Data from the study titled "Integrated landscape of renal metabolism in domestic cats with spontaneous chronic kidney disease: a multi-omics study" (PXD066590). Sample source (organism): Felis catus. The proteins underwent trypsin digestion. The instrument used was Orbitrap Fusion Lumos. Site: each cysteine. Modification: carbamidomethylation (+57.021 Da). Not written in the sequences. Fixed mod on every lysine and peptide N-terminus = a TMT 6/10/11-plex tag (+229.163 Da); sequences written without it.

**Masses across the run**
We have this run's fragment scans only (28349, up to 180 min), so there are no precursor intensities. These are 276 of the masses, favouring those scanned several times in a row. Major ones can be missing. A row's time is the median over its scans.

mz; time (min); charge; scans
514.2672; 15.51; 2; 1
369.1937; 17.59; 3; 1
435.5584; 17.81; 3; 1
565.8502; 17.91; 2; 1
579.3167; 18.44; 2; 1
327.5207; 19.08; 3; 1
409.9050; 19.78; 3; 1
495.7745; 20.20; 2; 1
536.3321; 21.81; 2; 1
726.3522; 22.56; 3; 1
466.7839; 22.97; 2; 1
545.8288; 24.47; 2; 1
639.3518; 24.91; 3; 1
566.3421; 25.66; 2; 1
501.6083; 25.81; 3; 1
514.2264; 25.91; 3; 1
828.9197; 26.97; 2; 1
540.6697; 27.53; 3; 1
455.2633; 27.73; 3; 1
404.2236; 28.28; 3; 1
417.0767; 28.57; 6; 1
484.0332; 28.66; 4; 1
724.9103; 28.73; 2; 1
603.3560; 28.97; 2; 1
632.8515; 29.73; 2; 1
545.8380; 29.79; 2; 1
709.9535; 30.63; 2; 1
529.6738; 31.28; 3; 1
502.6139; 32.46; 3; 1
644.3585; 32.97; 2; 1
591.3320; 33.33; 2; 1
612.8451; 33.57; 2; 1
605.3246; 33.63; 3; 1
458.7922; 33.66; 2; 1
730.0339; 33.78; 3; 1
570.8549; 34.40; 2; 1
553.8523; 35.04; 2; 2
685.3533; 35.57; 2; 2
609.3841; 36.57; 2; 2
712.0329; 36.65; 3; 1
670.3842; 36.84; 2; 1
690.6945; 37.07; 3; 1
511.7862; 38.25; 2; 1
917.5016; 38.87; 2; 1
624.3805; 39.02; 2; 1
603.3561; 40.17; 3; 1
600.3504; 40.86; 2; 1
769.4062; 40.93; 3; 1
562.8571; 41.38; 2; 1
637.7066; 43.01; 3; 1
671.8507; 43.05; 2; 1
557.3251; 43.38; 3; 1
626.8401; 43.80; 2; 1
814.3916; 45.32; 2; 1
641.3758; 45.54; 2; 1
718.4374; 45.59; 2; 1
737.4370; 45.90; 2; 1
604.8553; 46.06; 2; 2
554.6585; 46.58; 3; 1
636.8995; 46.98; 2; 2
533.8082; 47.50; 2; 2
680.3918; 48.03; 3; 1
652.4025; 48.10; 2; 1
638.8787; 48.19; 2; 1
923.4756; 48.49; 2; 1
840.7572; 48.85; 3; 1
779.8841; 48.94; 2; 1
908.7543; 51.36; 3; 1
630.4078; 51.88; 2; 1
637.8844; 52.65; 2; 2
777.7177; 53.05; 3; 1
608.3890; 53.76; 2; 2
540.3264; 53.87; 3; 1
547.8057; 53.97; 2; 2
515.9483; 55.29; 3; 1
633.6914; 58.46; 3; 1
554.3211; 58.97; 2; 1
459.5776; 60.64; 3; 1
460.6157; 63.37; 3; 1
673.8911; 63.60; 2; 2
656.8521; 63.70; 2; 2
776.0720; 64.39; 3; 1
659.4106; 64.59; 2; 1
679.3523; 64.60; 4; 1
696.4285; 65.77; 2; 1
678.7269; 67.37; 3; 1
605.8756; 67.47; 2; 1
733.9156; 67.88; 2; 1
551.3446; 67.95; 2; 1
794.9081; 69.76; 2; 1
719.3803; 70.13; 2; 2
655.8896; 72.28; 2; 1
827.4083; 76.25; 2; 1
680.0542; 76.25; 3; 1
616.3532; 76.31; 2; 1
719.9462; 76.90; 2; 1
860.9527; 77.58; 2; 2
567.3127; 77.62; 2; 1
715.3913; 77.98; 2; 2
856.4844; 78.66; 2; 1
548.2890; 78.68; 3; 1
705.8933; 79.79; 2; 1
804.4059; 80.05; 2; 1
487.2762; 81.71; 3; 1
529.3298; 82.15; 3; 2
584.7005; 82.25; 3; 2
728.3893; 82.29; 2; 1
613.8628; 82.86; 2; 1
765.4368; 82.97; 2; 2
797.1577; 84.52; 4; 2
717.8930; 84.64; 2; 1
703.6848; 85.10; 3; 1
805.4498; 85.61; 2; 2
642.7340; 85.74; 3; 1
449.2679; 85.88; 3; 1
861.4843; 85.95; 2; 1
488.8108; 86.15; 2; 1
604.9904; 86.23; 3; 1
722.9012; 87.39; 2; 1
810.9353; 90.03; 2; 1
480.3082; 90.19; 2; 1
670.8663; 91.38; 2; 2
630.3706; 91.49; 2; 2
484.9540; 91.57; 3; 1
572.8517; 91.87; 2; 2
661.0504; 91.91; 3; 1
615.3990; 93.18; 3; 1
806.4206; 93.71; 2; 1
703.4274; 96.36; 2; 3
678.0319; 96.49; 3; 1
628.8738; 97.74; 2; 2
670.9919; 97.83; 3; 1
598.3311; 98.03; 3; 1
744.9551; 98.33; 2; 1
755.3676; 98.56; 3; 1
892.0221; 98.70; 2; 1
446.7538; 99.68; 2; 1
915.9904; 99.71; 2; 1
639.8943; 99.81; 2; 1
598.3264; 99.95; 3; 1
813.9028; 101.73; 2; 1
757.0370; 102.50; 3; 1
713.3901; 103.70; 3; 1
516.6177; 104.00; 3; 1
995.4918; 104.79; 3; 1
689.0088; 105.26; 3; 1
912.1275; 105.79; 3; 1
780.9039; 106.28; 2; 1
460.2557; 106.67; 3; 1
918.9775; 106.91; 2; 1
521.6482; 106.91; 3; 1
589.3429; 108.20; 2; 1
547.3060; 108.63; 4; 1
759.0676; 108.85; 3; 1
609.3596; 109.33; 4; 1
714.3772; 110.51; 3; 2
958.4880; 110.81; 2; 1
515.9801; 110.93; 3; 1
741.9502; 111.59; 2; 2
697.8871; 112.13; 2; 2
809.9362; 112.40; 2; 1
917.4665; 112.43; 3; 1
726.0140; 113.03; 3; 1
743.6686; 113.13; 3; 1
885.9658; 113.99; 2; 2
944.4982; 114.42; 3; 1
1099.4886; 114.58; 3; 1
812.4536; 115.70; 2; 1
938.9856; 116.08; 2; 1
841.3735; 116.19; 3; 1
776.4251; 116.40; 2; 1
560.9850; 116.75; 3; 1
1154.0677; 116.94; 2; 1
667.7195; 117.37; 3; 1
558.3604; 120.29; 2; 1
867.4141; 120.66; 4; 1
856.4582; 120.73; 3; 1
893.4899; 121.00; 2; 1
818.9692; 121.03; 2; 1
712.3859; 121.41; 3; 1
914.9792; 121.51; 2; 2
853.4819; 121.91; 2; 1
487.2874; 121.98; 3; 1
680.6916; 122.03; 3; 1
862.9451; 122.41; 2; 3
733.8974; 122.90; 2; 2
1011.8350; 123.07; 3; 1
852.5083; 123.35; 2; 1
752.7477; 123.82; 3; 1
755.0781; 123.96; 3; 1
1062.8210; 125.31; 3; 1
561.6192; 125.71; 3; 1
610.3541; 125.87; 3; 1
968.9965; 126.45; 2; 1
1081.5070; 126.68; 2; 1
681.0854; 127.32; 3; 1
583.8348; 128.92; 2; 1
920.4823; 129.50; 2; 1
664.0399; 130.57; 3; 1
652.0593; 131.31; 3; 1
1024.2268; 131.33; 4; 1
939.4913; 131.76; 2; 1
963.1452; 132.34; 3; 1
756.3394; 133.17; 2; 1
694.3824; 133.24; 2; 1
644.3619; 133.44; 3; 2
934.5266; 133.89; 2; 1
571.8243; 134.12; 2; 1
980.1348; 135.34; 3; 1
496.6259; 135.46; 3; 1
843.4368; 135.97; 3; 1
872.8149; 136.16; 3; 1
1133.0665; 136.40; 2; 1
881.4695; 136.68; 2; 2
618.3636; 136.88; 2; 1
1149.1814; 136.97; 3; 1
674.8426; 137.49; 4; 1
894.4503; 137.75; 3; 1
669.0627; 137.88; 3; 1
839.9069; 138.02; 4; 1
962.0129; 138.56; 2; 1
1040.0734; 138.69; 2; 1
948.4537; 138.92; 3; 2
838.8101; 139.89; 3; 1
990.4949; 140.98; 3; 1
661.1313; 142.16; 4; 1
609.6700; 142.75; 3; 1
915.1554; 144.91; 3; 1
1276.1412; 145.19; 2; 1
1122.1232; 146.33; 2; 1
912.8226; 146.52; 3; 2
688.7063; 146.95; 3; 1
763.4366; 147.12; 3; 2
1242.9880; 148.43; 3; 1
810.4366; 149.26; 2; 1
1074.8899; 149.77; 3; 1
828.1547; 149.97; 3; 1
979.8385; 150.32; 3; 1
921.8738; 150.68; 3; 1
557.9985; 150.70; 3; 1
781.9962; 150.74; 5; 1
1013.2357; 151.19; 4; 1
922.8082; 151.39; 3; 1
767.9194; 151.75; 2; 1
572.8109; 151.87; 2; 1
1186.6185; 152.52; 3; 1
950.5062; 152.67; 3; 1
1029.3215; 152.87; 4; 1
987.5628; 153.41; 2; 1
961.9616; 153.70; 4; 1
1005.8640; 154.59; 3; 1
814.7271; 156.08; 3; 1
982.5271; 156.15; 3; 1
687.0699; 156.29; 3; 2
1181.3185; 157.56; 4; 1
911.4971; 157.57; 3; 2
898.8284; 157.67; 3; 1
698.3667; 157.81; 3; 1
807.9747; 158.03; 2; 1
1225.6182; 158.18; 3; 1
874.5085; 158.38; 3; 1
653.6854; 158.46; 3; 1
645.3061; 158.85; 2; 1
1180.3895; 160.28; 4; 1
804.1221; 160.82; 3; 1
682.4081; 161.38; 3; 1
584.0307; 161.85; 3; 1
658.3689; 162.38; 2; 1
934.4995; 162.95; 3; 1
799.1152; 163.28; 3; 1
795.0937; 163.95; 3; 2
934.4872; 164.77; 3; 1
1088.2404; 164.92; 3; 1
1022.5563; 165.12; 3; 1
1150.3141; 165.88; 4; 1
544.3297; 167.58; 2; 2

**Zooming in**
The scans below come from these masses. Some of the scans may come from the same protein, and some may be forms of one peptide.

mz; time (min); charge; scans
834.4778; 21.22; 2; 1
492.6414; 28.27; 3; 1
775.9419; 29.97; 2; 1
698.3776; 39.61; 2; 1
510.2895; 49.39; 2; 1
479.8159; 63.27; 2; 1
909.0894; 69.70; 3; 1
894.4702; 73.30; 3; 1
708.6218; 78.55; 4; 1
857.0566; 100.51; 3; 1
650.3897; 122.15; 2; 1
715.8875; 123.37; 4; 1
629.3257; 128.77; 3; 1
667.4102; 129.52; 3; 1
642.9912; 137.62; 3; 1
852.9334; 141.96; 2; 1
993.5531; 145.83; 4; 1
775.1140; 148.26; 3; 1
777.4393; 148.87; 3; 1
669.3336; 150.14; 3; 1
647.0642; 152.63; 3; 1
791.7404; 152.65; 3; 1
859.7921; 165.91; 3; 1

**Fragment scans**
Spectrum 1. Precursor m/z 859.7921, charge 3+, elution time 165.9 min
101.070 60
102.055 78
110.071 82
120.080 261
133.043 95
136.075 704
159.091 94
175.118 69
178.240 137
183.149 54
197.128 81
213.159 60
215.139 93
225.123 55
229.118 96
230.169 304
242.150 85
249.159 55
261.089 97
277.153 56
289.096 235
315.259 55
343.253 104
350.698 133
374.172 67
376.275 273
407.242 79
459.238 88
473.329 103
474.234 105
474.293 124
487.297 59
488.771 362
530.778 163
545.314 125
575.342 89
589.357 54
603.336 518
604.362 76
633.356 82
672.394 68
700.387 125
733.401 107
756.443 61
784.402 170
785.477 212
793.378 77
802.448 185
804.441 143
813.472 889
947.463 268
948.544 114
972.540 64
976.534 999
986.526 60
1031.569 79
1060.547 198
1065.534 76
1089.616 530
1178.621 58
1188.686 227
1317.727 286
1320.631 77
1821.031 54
Assignments: 376.275 = y1 | 604.362 = y3 | 733.401 = y4 | 804.441 = y5 | 1031.569 = y7 | 459.238 = b2 | 784.402 = b5 | 947.463 = b6 | 1060.547 = b7 | 1320.631 = b9 | 374.172 = int(LME) | 102.055 = imm(E) | 136.075 = imm(Y) | 230.169 = tag ion
Shortlist:
1. NDPDLYLMELLNLAENNK - high, 99%

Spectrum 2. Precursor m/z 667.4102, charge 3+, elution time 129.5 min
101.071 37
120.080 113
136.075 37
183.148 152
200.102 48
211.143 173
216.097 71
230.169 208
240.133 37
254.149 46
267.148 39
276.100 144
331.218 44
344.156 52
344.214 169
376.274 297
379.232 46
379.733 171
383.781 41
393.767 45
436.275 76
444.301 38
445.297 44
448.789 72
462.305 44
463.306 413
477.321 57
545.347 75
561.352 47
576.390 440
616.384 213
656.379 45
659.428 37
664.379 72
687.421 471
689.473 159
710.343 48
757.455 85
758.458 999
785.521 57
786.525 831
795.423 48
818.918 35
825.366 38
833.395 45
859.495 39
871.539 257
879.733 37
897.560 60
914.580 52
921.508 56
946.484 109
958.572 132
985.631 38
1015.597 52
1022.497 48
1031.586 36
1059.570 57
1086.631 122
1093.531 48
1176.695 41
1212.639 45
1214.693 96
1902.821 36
Assignments: 376.274 = y1 | 463.306 = y2 | 576.390 = y3 | 689.473 = y4 | 786.525 = y5 | 393.767 = y5(2+) | 914.580 = y6 | 331.218 = b1 | 444.301 = b2 | 545.347 = b3 | 616.384 = b4 | 687.421 = b5 | 758.458 = b6 | 871.539 = b7 | 958.572 = b8 | 1015.597 = b9 | 1086.631 = b10 | 1214.693 = b11 | 445.297 = y2-H2O | 897.560 = y6-NH3 | 448.789 = y6-H2O(2+) | 659.428 = a5 | 183.148 = int(PL-CO) | 200.102 = int(AQ) | 211.143 = int(PL) | 216.097 = int(SGA) | 344.156 = int(SGAQ) | 101.071 = imm(Q) | 230.169 = tag ion
Shortlist:
1. TLTAAAISGAQPLLSK - high, 99%

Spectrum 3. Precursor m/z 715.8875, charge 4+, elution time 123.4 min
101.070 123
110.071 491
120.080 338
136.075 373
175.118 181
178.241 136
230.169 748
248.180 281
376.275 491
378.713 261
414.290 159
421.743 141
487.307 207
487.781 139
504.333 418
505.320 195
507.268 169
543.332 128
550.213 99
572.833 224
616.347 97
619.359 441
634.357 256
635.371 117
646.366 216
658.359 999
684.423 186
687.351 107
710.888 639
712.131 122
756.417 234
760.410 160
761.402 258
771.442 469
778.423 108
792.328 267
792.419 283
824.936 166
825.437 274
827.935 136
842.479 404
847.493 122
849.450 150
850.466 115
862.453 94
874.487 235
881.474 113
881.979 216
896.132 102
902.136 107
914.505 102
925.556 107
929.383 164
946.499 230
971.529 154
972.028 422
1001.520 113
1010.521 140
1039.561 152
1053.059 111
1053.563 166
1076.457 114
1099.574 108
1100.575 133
Assignments: 376.275 = y1 | 504.333 = y2 | 619.359 = y3 | 756.417 = y4 | 378.713 = y4(2+) | 760.410 = y8(2+) | 824.936 = y9(2+) | 881.474 = y10(2+) | 414.290 = b2 | 543.332 = b3 | 658.359 = b4 | 771.442 = b5 | 842.479 = b6 | 1099.574 = b8 | 914.505 = b12(2+) | 971.529 = b13(2+) | 1053.059 = b14(2+) | 487.307 = y2-NH3 | 1001.520 = y12-NH3(2+) | 616.347 = int(EKE) | 101.070 = imm(Q) | 110.071 = imm(H) | 136.075 = imm(Y) | 230.169 = tag ion | 825.437 = y9(2+)+i | 881.979 = y10(2+)+i | 1053.563 = b14(2+)+i | 1100.575 = b8+i
Shortlist:
1. ALEDLAQELEKENYHDQK - high, 99%

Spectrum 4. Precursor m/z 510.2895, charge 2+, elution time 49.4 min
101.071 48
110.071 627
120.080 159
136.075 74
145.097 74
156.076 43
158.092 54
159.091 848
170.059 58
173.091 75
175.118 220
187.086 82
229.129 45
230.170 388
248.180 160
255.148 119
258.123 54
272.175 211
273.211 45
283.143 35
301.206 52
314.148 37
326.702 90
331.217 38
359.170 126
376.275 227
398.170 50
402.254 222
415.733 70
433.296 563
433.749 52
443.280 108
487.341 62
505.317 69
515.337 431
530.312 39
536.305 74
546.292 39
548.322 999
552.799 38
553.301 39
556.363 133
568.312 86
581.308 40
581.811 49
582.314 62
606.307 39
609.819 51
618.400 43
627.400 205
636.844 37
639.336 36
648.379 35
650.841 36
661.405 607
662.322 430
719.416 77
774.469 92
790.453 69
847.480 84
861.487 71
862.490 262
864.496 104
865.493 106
Assignments: no ion series assigned
Shortlist: unidentified
Several fragments fit a peptide of similar m/z: AAAIAFAR, charge 2, m/z 510.31; its peaks: 175.118 = y1 | 443.280 = b3 | 556.363 = b4 | 627.400 = b5 | 648.379 = y6 | 719.416 = y7 | 774.469 = b6

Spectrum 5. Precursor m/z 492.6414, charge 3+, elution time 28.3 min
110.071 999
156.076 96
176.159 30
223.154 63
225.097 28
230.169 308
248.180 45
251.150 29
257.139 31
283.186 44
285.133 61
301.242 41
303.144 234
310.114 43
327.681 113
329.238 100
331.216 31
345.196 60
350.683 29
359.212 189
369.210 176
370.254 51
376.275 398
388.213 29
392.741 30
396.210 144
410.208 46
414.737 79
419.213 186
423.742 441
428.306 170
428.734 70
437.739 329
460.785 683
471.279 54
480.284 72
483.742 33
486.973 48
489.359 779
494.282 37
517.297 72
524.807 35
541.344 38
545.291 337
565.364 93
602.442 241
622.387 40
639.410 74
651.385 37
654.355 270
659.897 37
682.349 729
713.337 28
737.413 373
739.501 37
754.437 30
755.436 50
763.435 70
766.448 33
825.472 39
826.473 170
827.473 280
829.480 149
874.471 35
Assignments: 376.275 = y1 | 489.359 = y2 | 602.442 = y3 | 739.501 = y4 | 370.254 = y4(2+) | 524.807 = y7(2+) | 329.238 = b1 | 428.306 = b2 | 565.364 = b3 | 283.186 = b3(2+) | 622.387 = b4 | 737.413 = b5 | 369.210 = b5(2+) | 874.471 = b6 | 437.739 = b6(2+) | 494.282 = b7(2+) | 428.734 = b6-H2O(2+) | 301.242 = a1 | 223.154 = int(HI-CO) | 251.150 = int(HI) | 310.114 = int(HGD) | 110.071 = imm(H) | 230.169 = tag ion
Shortlist:
1. VVHGDHILK - high, 99%

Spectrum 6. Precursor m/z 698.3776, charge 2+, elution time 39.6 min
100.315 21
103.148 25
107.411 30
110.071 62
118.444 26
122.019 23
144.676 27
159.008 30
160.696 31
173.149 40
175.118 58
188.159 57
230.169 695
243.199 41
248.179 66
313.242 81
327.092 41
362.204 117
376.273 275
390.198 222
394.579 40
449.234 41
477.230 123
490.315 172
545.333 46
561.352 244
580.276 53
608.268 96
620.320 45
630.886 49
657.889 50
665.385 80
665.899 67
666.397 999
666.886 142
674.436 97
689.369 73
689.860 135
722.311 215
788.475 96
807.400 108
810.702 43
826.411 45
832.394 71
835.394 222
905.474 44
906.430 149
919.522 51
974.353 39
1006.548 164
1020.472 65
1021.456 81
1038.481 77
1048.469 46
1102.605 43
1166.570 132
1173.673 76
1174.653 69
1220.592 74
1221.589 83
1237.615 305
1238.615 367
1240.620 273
Assignments: 376.273 = y1 | 490.315 = y2 | 561.352 = y3 | 674.436 = y4 | 788.475 = y5 | 919.522 = y6 | 1006.548 = y7 | 390.198 = b1 | 477.230 = b2 | 608.268 = b3 | 722.311 = b4 | 835.394 = b5 | 906.430 = b6 | 1020.472 = b7 | 362.204 = a1 | 449.234 = a2 | 580.276 = a3 | 807.400 = a5 | 689.369 = precursor-H2O(2+) | 689.860 = precursor-NH3(2+) | 230.169 = tag ion
Shortlist:
1. CSMNLANK - high, 99%

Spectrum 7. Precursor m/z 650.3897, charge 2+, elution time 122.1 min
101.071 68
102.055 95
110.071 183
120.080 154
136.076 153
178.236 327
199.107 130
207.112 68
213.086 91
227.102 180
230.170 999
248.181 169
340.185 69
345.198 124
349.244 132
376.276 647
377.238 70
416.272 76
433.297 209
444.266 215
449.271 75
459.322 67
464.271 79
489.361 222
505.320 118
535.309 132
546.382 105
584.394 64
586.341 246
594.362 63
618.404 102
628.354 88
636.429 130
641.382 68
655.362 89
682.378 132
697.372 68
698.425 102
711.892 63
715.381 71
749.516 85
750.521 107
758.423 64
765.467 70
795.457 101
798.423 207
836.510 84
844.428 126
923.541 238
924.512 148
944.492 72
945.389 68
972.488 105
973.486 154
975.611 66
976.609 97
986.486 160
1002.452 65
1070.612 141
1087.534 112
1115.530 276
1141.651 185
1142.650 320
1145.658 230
Assignments: 376.276 = y1 | 505.320 = y2 | 618.404 = y3 | 765.467 = y4 | 836.510 = y5 | 923.541 = y6 | 377.238 = b1 | 464.271 = b2 | 535.309 = b3 | 682.378 = b4 | 795.457 = b5 | 924.512 = b6 | 349.244 = a1 | 641.382 = precursor-H2O(2+) | 102.055 = imm(E) | 120.080 = imm(F) | 230.170 = tag ion
Shortlist:
1. FSAFLEK - high, 99%

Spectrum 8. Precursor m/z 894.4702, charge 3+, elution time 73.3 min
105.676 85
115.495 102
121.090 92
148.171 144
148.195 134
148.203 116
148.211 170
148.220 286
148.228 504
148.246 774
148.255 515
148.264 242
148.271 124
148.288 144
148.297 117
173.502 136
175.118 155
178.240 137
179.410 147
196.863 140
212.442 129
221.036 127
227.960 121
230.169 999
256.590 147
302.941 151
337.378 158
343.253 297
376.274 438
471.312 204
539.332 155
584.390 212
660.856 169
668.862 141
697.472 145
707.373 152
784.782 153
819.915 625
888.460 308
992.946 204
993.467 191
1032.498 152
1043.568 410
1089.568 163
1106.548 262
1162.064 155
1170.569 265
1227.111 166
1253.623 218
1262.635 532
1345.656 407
Assignments: 376.274 = y1 | 1345.656 = y9 | 819.915 = y11(2+) | 992.946 = y14(2+) | 343.253 = b1 | 471.312 = b2 | 584.390 = b3 | 697.472 = b4 | 1043.568 = b7 | 668.862 = b9(2+) | 1032.498 = b15(2+) | 888.460 = precursor-H2O(3+) | 230.169 = tag ion
Shortlist:
1. LQLLCGEHRPENEEELEK - fairly high, 90%

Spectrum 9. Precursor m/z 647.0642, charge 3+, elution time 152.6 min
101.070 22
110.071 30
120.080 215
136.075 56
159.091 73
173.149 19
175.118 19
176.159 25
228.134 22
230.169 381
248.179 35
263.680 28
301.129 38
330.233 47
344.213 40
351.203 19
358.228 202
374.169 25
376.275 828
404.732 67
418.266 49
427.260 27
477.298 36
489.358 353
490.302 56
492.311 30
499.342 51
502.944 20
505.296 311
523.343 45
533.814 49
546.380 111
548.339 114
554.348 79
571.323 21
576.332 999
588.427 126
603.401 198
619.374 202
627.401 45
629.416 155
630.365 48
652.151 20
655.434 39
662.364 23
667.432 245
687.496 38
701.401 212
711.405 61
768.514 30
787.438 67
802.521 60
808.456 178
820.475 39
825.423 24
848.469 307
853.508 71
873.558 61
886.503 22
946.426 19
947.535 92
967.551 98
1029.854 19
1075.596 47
Assignments: 376.275 = y1 | 489.358 = y2 | 588.427 = y3 | 687.496 = y4 | 802.521 = y5 | 873.558 = y6 | 344.213 = b1 | 554.348 = b3 | 667.432 = b4 | 853.508 = b5 | 967.551 = b6 | 159.091 = imm(W) | 230.169 = tag ion
Shortlist:
1. NPILWNVADVVIK - high, 99%

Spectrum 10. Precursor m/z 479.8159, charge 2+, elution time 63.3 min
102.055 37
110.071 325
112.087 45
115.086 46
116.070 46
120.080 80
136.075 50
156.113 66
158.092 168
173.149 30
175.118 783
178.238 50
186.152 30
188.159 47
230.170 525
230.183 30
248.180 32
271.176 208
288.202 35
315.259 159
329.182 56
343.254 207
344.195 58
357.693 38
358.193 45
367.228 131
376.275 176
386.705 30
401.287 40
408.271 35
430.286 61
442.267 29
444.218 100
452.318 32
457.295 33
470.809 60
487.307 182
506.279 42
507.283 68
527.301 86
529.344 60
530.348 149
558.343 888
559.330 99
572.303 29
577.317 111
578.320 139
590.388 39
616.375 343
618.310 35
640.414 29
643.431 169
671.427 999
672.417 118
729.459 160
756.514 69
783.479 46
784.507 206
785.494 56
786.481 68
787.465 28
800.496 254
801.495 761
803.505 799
Assignments: 175.118 = y1 | 288.202 = y2 | 401.287 = y3 | 529.344 = y5 | 616.375 = y6 | 343.254 = b1 | 430.286 = b2 | 487.307 = b3 | 558.343 = b4 | 671.427 = b5 | 784.507 = b6 | 158.092 = y1-NH3 | 271.176 = y2-NH3 | 315.259 = a1 | 530.348 = a4 | 643.431 = a5 | 756.514 = a6 | 470.809 = precursor-H2O(2+) | 329.182 = int(SGAL) | 112.087 = imm(R-NH3) | 230.170 = tag ion
Shortlist:
1. LSGALLR - fairly high, 95%

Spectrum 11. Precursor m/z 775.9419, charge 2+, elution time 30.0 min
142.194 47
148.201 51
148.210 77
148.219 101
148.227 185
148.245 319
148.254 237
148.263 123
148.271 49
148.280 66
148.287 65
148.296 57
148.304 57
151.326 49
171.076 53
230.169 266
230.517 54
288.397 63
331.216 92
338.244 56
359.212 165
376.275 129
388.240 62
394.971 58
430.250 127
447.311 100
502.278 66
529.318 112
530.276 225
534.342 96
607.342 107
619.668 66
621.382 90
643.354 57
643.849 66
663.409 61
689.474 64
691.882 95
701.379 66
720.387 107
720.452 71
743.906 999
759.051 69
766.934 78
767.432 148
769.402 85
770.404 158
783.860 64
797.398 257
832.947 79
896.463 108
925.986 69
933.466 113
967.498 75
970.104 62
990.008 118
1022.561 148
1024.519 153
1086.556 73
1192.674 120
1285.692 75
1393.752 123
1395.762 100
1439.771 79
Assignments: 376.275 = y1 | 447.311 = y2 | 534.342 = y3 | 621.382 = y4 | 720.452 = y5 | 1022.561 = y8 | 1192.674 = y10 | 359.212 = b1 | 430.250 = b2 | 529.318 = b3 | 1086.556 = b9-H2O | 331.216 = a1 | 766.934 = precursor-H2O(2+) | 767.432 = precursor-NH3(2+) | 230.169 = tag ion
Shortlist:
1. EAVSNTVSSAK - high, 99%

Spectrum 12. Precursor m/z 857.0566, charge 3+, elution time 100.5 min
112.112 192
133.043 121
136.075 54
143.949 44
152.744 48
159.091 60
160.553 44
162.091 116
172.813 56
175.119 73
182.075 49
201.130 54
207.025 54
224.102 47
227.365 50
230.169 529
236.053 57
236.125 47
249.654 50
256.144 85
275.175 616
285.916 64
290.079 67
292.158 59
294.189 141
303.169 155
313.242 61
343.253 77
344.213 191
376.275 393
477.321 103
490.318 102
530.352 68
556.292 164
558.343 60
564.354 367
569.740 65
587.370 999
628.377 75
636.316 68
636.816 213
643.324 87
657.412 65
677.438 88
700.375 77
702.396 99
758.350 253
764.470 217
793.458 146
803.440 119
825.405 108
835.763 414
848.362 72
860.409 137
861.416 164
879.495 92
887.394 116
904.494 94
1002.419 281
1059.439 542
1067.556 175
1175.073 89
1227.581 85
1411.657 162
Assignments: 376.275 = y1 | 490.318 = y2 | 587.370 = y3 | 294.189 = y3(2+) | 702.396 = y4 | 803.440 = y5 | 904.494 = y6 | 1067.556 = y7 | 1227.581 = y8 | 344.213 = b1 | 556.292 = b3 | 643.324 = b4 | 758.350 = b5 | 887.394 = b6 | 1002.419 = b7 | 1059.439 = b8 | 133.043 = imm(C(cam)) | 136.075 = imm(Y) | 159.091 = imm(W) | 230.169 = tag ion
Shortlist:
1. NPDSDEDGPWCYTTDPNK - high, 99%

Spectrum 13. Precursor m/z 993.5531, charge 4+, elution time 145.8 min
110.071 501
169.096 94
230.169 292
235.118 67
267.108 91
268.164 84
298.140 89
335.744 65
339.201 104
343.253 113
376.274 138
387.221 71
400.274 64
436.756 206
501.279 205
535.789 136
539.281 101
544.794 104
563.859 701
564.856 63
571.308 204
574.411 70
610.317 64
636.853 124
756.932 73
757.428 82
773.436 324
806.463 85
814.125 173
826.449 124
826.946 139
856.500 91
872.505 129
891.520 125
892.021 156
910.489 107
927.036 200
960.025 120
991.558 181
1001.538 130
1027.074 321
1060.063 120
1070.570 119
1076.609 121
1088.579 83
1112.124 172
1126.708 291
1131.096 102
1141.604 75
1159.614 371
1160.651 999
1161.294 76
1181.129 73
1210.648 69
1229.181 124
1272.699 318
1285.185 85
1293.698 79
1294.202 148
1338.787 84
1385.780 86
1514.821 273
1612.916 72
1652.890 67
Assignments: 376.274 = y1 | 574.411 = y3 | 1126.708 = y8 | 563.859 = y8(2+) | 1338.787 = y10 | 756.932 = y12(2+) | 806.463 = y13(2+) | 891.520 = y15(2+) | 927.036 = y16(2+) | 991.558 = y17(2+) | 1027.074 = y18(2+) | 1076.609 = y19(2+) | 1112.124 = y20(2+) | 1160.651 = y21(2+) | 1229.181 = y22(2+) | 1293.698 = y23(2+) | 343.253 = b1 | 400.274 = b2 | 773.436 = b5 | 872.505 = b6 | 1001.538 = b7 | 1088.579 = b8 | 1159.614 = b9 | 1272.699 = b10 | 1385.780 = b11 | 1514.821 = b12 | 826.449 = b13(2+) | 910.489 = b15(2+) | 960.025 = b16(2+) | 1060.063 = b18(2+) | 1131.096 = b20(2+) | 1285.185 = y23-NH3(2+) | 1070.570 = b8-H2O | 1141.604 = b9-H2O | 169.096 = int(PA) | 235.118 = int(HP) | 267.108 = int(EH) | 268.164 = int(PAV) | 339.201 = int(PAVA) | 539.281 = int(PAVAEA) | 110.071 = imm(H) | 230.169 = tag ion | 757.428 = y12(2+)+i | 826.946 = b13(2+)+i | 892.021 = y15(2+)+i | 1294.202 = y23(2+)+i
Shortlist:
1. IGPFEVESALIEHPAVAEAAVVSSPDPIRGEVVK - high, 99%

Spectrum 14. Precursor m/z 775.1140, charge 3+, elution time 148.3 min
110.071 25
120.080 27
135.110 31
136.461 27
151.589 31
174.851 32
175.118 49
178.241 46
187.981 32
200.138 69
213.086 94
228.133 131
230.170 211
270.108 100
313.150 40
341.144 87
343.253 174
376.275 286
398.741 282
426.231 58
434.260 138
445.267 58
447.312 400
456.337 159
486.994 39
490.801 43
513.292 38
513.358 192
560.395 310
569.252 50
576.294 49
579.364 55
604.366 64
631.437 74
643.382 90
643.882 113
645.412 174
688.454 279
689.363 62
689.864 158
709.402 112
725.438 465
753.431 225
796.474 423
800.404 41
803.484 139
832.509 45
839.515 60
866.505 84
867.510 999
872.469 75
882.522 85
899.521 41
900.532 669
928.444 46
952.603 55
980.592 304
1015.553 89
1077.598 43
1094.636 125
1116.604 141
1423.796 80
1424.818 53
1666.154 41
Assignments: 376.275 = y1 | 447.312 = y2 | 560.395 = y3 | 631.437 = y4 | 688.454 = y5 | 803.484 = y6 | 900.532 = y7 | 1015.553 = y8 | 1116.604 = y9 | 343.253 = b1 | 456.337 = b2 | 513.358 = b3 | 725.438 = b5 | 796.474 = b6 | 867.510 = b7 | 980.592 = b8 | 1094.636 = b9 | 1423.796 = b12 | 882.522 = y7-H2O | 839.515 = a7 | 952.603 = a8 | 200.138 = int(IN-CO) | 213.086 = int(PD) | 228.133 = int(IN) | 270.108 = int(GPD) | 341.144 = int(GPDA) | 230.170 = tag ion
Shortlist:
1. LLGPDAAINLTDPDGALAK - high, 99%

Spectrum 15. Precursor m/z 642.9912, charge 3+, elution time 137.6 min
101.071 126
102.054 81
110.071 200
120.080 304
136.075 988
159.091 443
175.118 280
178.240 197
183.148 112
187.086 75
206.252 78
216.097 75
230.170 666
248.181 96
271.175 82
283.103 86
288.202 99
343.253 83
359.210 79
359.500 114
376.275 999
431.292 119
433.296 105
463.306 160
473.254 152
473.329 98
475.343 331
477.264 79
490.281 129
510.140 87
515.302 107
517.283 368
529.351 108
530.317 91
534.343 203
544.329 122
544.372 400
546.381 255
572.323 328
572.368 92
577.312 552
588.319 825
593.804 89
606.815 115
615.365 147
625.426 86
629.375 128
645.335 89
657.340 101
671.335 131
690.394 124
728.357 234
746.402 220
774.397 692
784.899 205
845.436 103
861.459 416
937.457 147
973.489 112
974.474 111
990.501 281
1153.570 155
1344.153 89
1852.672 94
Assignments: 175.118 = y1 | 288.202 = y2 | 490.281 = y4 | 577.312 = y5 | 690.394 = y6 | 861.459 = y8 | 990.501 = y9 | 1153.570 = y10 | 517.283 = b3 | 588.319 = b4 | 774.397 = b5 | 937.457 = b6 | 271.175 = y2-NH3 | 473.254 = y4-NH3 | 746.402 = a5 | 102.054 = imm(E) | 136.075 = imm(Y) | 159.091 = imm(W) | 230.170 = tag ion
Shortlist:
1. TGEAWYEGNLSAMLR - high, 99%

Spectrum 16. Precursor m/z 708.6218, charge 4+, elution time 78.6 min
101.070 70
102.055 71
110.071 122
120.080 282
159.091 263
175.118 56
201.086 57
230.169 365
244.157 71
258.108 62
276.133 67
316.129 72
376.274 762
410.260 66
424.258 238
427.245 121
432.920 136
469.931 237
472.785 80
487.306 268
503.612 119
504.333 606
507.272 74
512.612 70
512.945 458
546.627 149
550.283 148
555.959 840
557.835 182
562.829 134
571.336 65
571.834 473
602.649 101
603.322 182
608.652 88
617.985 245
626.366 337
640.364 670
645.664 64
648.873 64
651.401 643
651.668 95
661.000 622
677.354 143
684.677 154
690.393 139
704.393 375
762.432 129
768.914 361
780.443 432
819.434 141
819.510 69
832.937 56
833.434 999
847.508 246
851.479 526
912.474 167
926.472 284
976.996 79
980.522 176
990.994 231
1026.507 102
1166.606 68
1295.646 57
Assignments: 376.274 = y1 | 504.333 = y2 | 651.401 = y3 | 780.443 = y4 | 851.479 = y5 | 980.522 = y6 | 1166.606 = y7 | 1295.646 = y8 | 847.508 = b3 | 424.258 = b3(2+) | 472.785 = b4(2+) | 571.834 = b6(2+) | 640.364 = b7(2+) | 427.245 = b7(3+) | 704.393 = b8(2+) | 469.931 = b8(3+) | 768.914 = b9(2+) | 512.945 = b9(3+) | 833.434 = b10(2+) | 555.959 = b10(3+) | 926.472 = b11(2+) | 617.985 = b11(3+) | 990.994 = b12(2+) | 661.000 = b12(3+) | 1026.507 = b13(2+) | 684.677 = b13(3+) | 487.306 = y2-NH3 | 244.157 = y2-NH3(2+) | 762.432 = y4-H2O | 562.829 = b6-H2O(2+) | 819.510 = a3 | 201.086 = int(EA) | 258.108 = int(QE) | 276.133 = int(FQ) | 316.129 = int(EW) | 101.070 = imm(Q) | 102.055 = imm(E) | 110.071 = imm(H) | 120.080 = imm(F) | 159.091 = imm(W) | 230.169 = tag ion
Shortlist:
1. EMKPPTHQEEWEAEFQK - high, 99%

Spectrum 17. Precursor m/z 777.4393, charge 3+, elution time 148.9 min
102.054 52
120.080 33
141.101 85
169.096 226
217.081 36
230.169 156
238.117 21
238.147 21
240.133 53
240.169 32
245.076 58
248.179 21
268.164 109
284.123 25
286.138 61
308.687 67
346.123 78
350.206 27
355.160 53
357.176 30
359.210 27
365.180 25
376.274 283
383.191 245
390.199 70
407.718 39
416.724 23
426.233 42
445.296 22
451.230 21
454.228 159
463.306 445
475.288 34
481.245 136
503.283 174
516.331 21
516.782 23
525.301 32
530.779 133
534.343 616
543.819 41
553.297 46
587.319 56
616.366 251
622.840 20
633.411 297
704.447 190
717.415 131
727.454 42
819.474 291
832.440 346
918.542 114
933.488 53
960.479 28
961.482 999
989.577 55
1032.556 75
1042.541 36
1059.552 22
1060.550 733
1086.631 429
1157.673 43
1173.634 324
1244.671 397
Assignments: 376.274 = y1 | 463.306 = y2 | 534.343 = y3 | 633.411 = y4 | 704.447 = y5 | 819.474 = y6 | 918.542 = y7 | 989.577 = y8 | 1086.631 = y9 | 543.819 = y9(2+) | 1157.673 = y10 | 390.199 = b1 | 503.283 = b2 | 616.366 = b3 | 717.415 = b4 | 832.440 = b5 | 961.482 = b6 | 1060.550 = b7 | 1173.634 = b8 | 1244.671 = b9 | 445.296 = y2-H2O | 516.331 = y3-H2O | 1042.541 = b7-H2O | 475.288 = a2 | 933.488 = a6 | 1032.556 = a7 | 141.101 = int(AP-CO) | 169.096 = int(AP) | 217.081 = int(TD) | 240.133 = int(APA) | 245.076 = int(DE) | 268.164 = int(PAV) | 286.138 = int(AVD) | 346.123 = int(TDE) | 357.176 = int(AVDA) | 383.191 = int(PAVD) | 454.228 = int(PAVDA) | 553.297 = int(PAVDAV) | 102.054 = imm(E) | 230.169 = tag ion
Shortlist:
1. CIITDEVLAPAVDAVASK - high, 99%

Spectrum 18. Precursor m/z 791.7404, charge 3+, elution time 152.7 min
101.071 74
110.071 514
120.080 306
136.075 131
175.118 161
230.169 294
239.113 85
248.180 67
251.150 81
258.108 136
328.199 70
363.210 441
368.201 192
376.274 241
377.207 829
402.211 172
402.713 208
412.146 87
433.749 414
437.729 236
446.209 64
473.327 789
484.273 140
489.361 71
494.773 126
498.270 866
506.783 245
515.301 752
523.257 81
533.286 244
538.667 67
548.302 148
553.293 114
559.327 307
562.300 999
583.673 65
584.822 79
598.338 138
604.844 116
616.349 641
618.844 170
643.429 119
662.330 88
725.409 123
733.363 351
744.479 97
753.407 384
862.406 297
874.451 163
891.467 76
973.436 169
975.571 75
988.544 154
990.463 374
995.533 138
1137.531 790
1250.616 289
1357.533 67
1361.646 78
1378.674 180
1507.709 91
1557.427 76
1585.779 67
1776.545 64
Assignments: 175.118 = y1 | 533.286 = y5 | 662.330 = y6 | 733.363 = y7 | 862.406 = y8 | 990.463 = y9 | 1137.531 = y10 | 1250.616 = y11 | 1378.674 = y12 | 1507.709 = y13 | 515.301 = b3 | 616.349 = b4 | 753.407 = b5 | 377.207 = b5(2+) | 433.749 = b6(2+) | 995.533 = b7 | 498.270 = b7(2+) | 562.300 = b8(2+) | 618.844 = b9(2+) | 328.199 = y3-NH3 | 973.436 = y9-NH3 | 1361.646 = y12-NH3 | 598.338 = b4-H2O | 368.201 = b5-H2O(2+) | 553.293 = b8-H2O(2+) | 725.409 = a5 | 239.113 = int(TH) | 251.150 = int(HL) | 258.108 = int(EQ) | 484.273 = int(LEQI) | 101.071 = imm(Q) | 110.071 = imm(H) | 120.080 = imm(F) | 230.169 = tag ion
Shortlist:
1. GLDTHLEQIFQEAEGMVAR - high, 99%
Further peaks fit a co-eluting peptide: TLDPM[Oxidation]AIFFTSGTTGLPK, charge 3, m/z 791.10; its peaks: 376.274 = y1 | 473.327 = y2 | 559.327 = b3 | 643.429 = y4 | 744.479 = y5 | 874.451 = b6

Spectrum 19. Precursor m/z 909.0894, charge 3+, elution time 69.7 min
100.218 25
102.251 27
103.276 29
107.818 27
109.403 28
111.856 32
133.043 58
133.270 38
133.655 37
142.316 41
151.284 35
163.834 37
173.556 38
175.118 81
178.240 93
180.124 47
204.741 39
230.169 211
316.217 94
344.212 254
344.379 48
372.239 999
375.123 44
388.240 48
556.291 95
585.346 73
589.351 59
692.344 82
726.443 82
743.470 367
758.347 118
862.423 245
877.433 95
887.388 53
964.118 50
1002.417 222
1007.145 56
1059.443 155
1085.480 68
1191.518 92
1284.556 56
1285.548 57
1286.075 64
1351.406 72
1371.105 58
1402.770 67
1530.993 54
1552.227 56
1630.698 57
Compared with scan 12, the neutral mass is about 156.10 Da heavier. Shared peaks include that scan's b1, b3, b5, b6, b7 and b8. Moved by the same mass, divided by the ion's charge: that scan's y3 to 743.470 (y4 here), y3(2+) to 372.239 (y4(2+) here).
Assignments: 175.118 = y1 | 743.470 = y4 | 372.239 = y4(2+) | 692.344 = y9(2+) | 862.423 = y12(2+) | 1085.480 = y16(2+) | 1191.518 = y18(2+) | 344.212 = b1 | 556.291 = b3 | 758.347 = b5 | 887.388 = b6 | 1002.417 = b7 | 1059.443 = b8 | 726.443 = y4-NH3 | 316.217 = a1 | 133.043 = imm(C(cam)) | 230.169 = tag ion
Shortlist:
1. NPDSDEDGPWCYTTDPNKR - high, 99%

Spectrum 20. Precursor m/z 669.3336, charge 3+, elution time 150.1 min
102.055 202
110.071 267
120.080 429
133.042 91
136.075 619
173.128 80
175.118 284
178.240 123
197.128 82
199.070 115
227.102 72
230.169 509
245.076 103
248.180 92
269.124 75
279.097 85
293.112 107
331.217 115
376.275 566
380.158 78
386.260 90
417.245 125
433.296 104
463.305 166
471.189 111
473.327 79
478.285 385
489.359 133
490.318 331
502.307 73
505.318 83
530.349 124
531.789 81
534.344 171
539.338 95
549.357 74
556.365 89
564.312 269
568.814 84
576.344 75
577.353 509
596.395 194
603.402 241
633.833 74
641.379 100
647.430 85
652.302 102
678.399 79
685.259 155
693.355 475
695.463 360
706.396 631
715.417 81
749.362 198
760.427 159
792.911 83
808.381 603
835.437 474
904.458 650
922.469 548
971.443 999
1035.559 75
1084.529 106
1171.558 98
Assignments: 175.118 = y1 | 417.245 = y3 | 564.312 = y4 | 693.355 = y5 | 808.381 = y6 | 971.443 = y7 | 1084.529 = y8 | 1171.558 = y9 | 331.217 = b1 | 478.285 = b2 | 577.353 = b3 | 706.396 = b4 | 835.437 = b5 | 922.469 = b6 | 1035.559 = b7 | 904.458 = b6-H2O | 549.357 = a3 | 678.399 = a4 | 245.076 = int(DE) | 279.097 = int(YD) | 102.055 = imm(E) | 120.080 = imm(F) | 136.075 = imm(Y) | 230.169 = tag ion
Shortlist:
1. TFVEESIYDEFLER - high, 99%

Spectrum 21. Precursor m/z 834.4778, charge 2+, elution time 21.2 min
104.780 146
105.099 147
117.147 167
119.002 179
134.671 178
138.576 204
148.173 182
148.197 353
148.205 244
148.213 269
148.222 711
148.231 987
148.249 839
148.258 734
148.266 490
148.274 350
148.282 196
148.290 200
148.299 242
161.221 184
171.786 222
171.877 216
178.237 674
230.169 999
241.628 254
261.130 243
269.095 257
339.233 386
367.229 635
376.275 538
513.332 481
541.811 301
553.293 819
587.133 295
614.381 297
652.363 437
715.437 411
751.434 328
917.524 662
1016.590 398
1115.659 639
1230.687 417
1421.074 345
Assignments: 376.275 = y1 | 513.332 = y2 | 614.381 = y3 | 715.437 = y4 | 917.524 = y6 | 1016.590 = y7 | 1115.659 = y8 | 1230.687 = y9 | 367.229 = b1 | 553.293 = b3 | 652.363 = b4 | 751.434 = b5 | 339.233 = a1 | 230.169 = tag ion
Shortlist:
1. HADVVTTTTHK - high, 99%

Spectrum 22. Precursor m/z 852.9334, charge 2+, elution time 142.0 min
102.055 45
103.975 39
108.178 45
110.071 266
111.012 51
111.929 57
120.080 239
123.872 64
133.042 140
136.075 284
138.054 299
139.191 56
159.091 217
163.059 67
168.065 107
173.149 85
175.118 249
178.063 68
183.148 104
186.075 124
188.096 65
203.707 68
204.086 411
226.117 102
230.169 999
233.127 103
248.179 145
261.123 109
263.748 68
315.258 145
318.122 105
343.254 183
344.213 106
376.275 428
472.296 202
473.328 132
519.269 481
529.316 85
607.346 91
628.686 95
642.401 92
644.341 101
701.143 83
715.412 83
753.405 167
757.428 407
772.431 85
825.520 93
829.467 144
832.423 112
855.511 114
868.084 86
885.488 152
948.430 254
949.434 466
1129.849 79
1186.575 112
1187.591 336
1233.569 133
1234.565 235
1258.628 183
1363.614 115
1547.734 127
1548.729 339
Assignments: 175.118 = y1 | 519.269 = y4 | 948.430 = y8 | 1233.569 = y11 | 343.254 = b1 | 472.296 = b2 | 529.316 = b3 | 642.401 = b4 | 757.428 = b5 | 885.488 = b7 | 1186.575 = b9 | 318.122 = y2-NH3 | 315.258 = a1 | 102.055 = imm(E) | 133.042 = imm(C(cam)) | 159.091 = imm(W) | 230.169 = tag ion
Shortlist:
1. LEGLDAGWDALCR - high, 99%

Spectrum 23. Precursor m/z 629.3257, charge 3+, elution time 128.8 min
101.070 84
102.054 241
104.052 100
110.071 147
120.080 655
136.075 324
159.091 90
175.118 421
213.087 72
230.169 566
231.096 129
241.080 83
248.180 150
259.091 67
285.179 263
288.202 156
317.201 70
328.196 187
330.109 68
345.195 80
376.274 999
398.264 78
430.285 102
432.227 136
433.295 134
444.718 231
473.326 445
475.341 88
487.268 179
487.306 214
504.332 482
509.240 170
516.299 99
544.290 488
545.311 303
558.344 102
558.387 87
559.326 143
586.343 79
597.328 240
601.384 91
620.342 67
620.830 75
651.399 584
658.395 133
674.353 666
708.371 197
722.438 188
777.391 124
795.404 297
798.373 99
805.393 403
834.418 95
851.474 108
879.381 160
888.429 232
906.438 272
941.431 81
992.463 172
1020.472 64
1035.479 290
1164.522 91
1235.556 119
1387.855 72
Assignments: 376.274 = y1 | 504.332 = y2 | 651.399 = y3 | 722.438 = y4 | 851.474 = y5 | 317.201 = b1 | 430.285 = b2 | 559.326 = b3 | 674.353 = b4 | 805.393 = b5 | 906.438 = b6 | 1035.479 = b7 | 1164.522 = b8 | 1235.556 = b9 | 487.306 = y2-NH3 | 888.429 = b6-H2O | 213.087 = int(TE-H2O) | 231.096 = int(TE) | 241.080 = int(EE-H2O) | 259.091 = int(EE) | 101.070 = imm(Q) | 102.054 = imm(E) | 104.052 = imm(M) | 120.080 = imm(F) | 230.169 = tag ion
Shortlist:
1. SIEDMTEEAFQK - high, 99%

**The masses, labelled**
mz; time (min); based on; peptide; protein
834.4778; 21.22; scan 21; HADVVTTTTHK; SHMT2
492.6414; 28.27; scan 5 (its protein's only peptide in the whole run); VVHGDHILK; CYP8B1 (rests on one peptide)
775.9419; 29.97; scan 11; EAVSNTVSSAK; PLIN3
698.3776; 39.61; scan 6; CSMNLANK; FHL1
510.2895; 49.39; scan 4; unknown; -
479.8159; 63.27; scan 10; LSGALLR; PRODH2
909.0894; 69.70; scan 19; NPDSDEDGPWCYTTDPNKR; PLG
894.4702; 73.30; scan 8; LQLLCGEHRPENEEELEK; Metaxin-1 (A0ABI7X0A5)
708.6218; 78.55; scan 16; EMKPPTHQEEWEAEFQK; COX15
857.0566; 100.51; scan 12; NPDSDEDGPWCYTTDPNK; PLG
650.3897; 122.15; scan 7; FSAFLEK; PYGL
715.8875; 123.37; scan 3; ALEDLAQELEKENYHDQK; SPTB
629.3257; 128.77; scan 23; SIEDMTEEAFQK; IDE
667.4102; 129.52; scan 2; TLTAAAISGAQPLLSK; PLIN3
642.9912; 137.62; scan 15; TGEAWYEGNLSAMLR; PRODH2
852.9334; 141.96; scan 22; LEGLDAGWDALCR; SPTB
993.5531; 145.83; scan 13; IGPFEVESALIEHPAVAEAAVVSSPDPIRGEVVK; ACSM3
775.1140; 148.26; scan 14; LLGPDAAINLTDPDGALAK; DCTN2
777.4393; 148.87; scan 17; CIITDEVLAPAVDAVASK; ACSM3
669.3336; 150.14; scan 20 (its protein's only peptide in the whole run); TFVEESIYDEFLER; ALDH1B1 (rests on one peptide)
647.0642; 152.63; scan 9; NPILWNVADVVIK; RPN2
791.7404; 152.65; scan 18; GLDTHLEQIFQEAEGMVAR; SPTB
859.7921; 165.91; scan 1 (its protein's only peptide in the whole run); NDPDLYLMELLNLAENNK; TATDN1 (rests on one peptide)

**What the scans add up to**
- Scans 2 and 11: 2 peptides of Perilipin (PLIN3, A0ABI8AS21). These scans cover residues 75-90 and 140-150 of its 444 residues.
- Scans 3, 18 and 22: 3 peptides of Spectrin beta chain (SPTB, A0ABI8ABE0). These scans cover residues 480-497, 688-706 and 1143-1155 of its 2326 residues.
- Scans 10 and 15: 2 peptides of Proline dehydrogenase (PRODH2, A0ABI7WY15). These scans cover residues 72-78 and 124-138 of its 461 residues.
- Scans 12 and 19: 2 peptides of Plasminogen (PLG, A0ABI7ZLQ3). These scans cover residues 154-172 of its 812 residues.
- Scans 13 and 17: 2 peptides of medium-chain acyl-CoA ligase (ACSM3, A0ABI7Z0V5). These scans cover residues 170-187 and 488-521 of its 586 residues.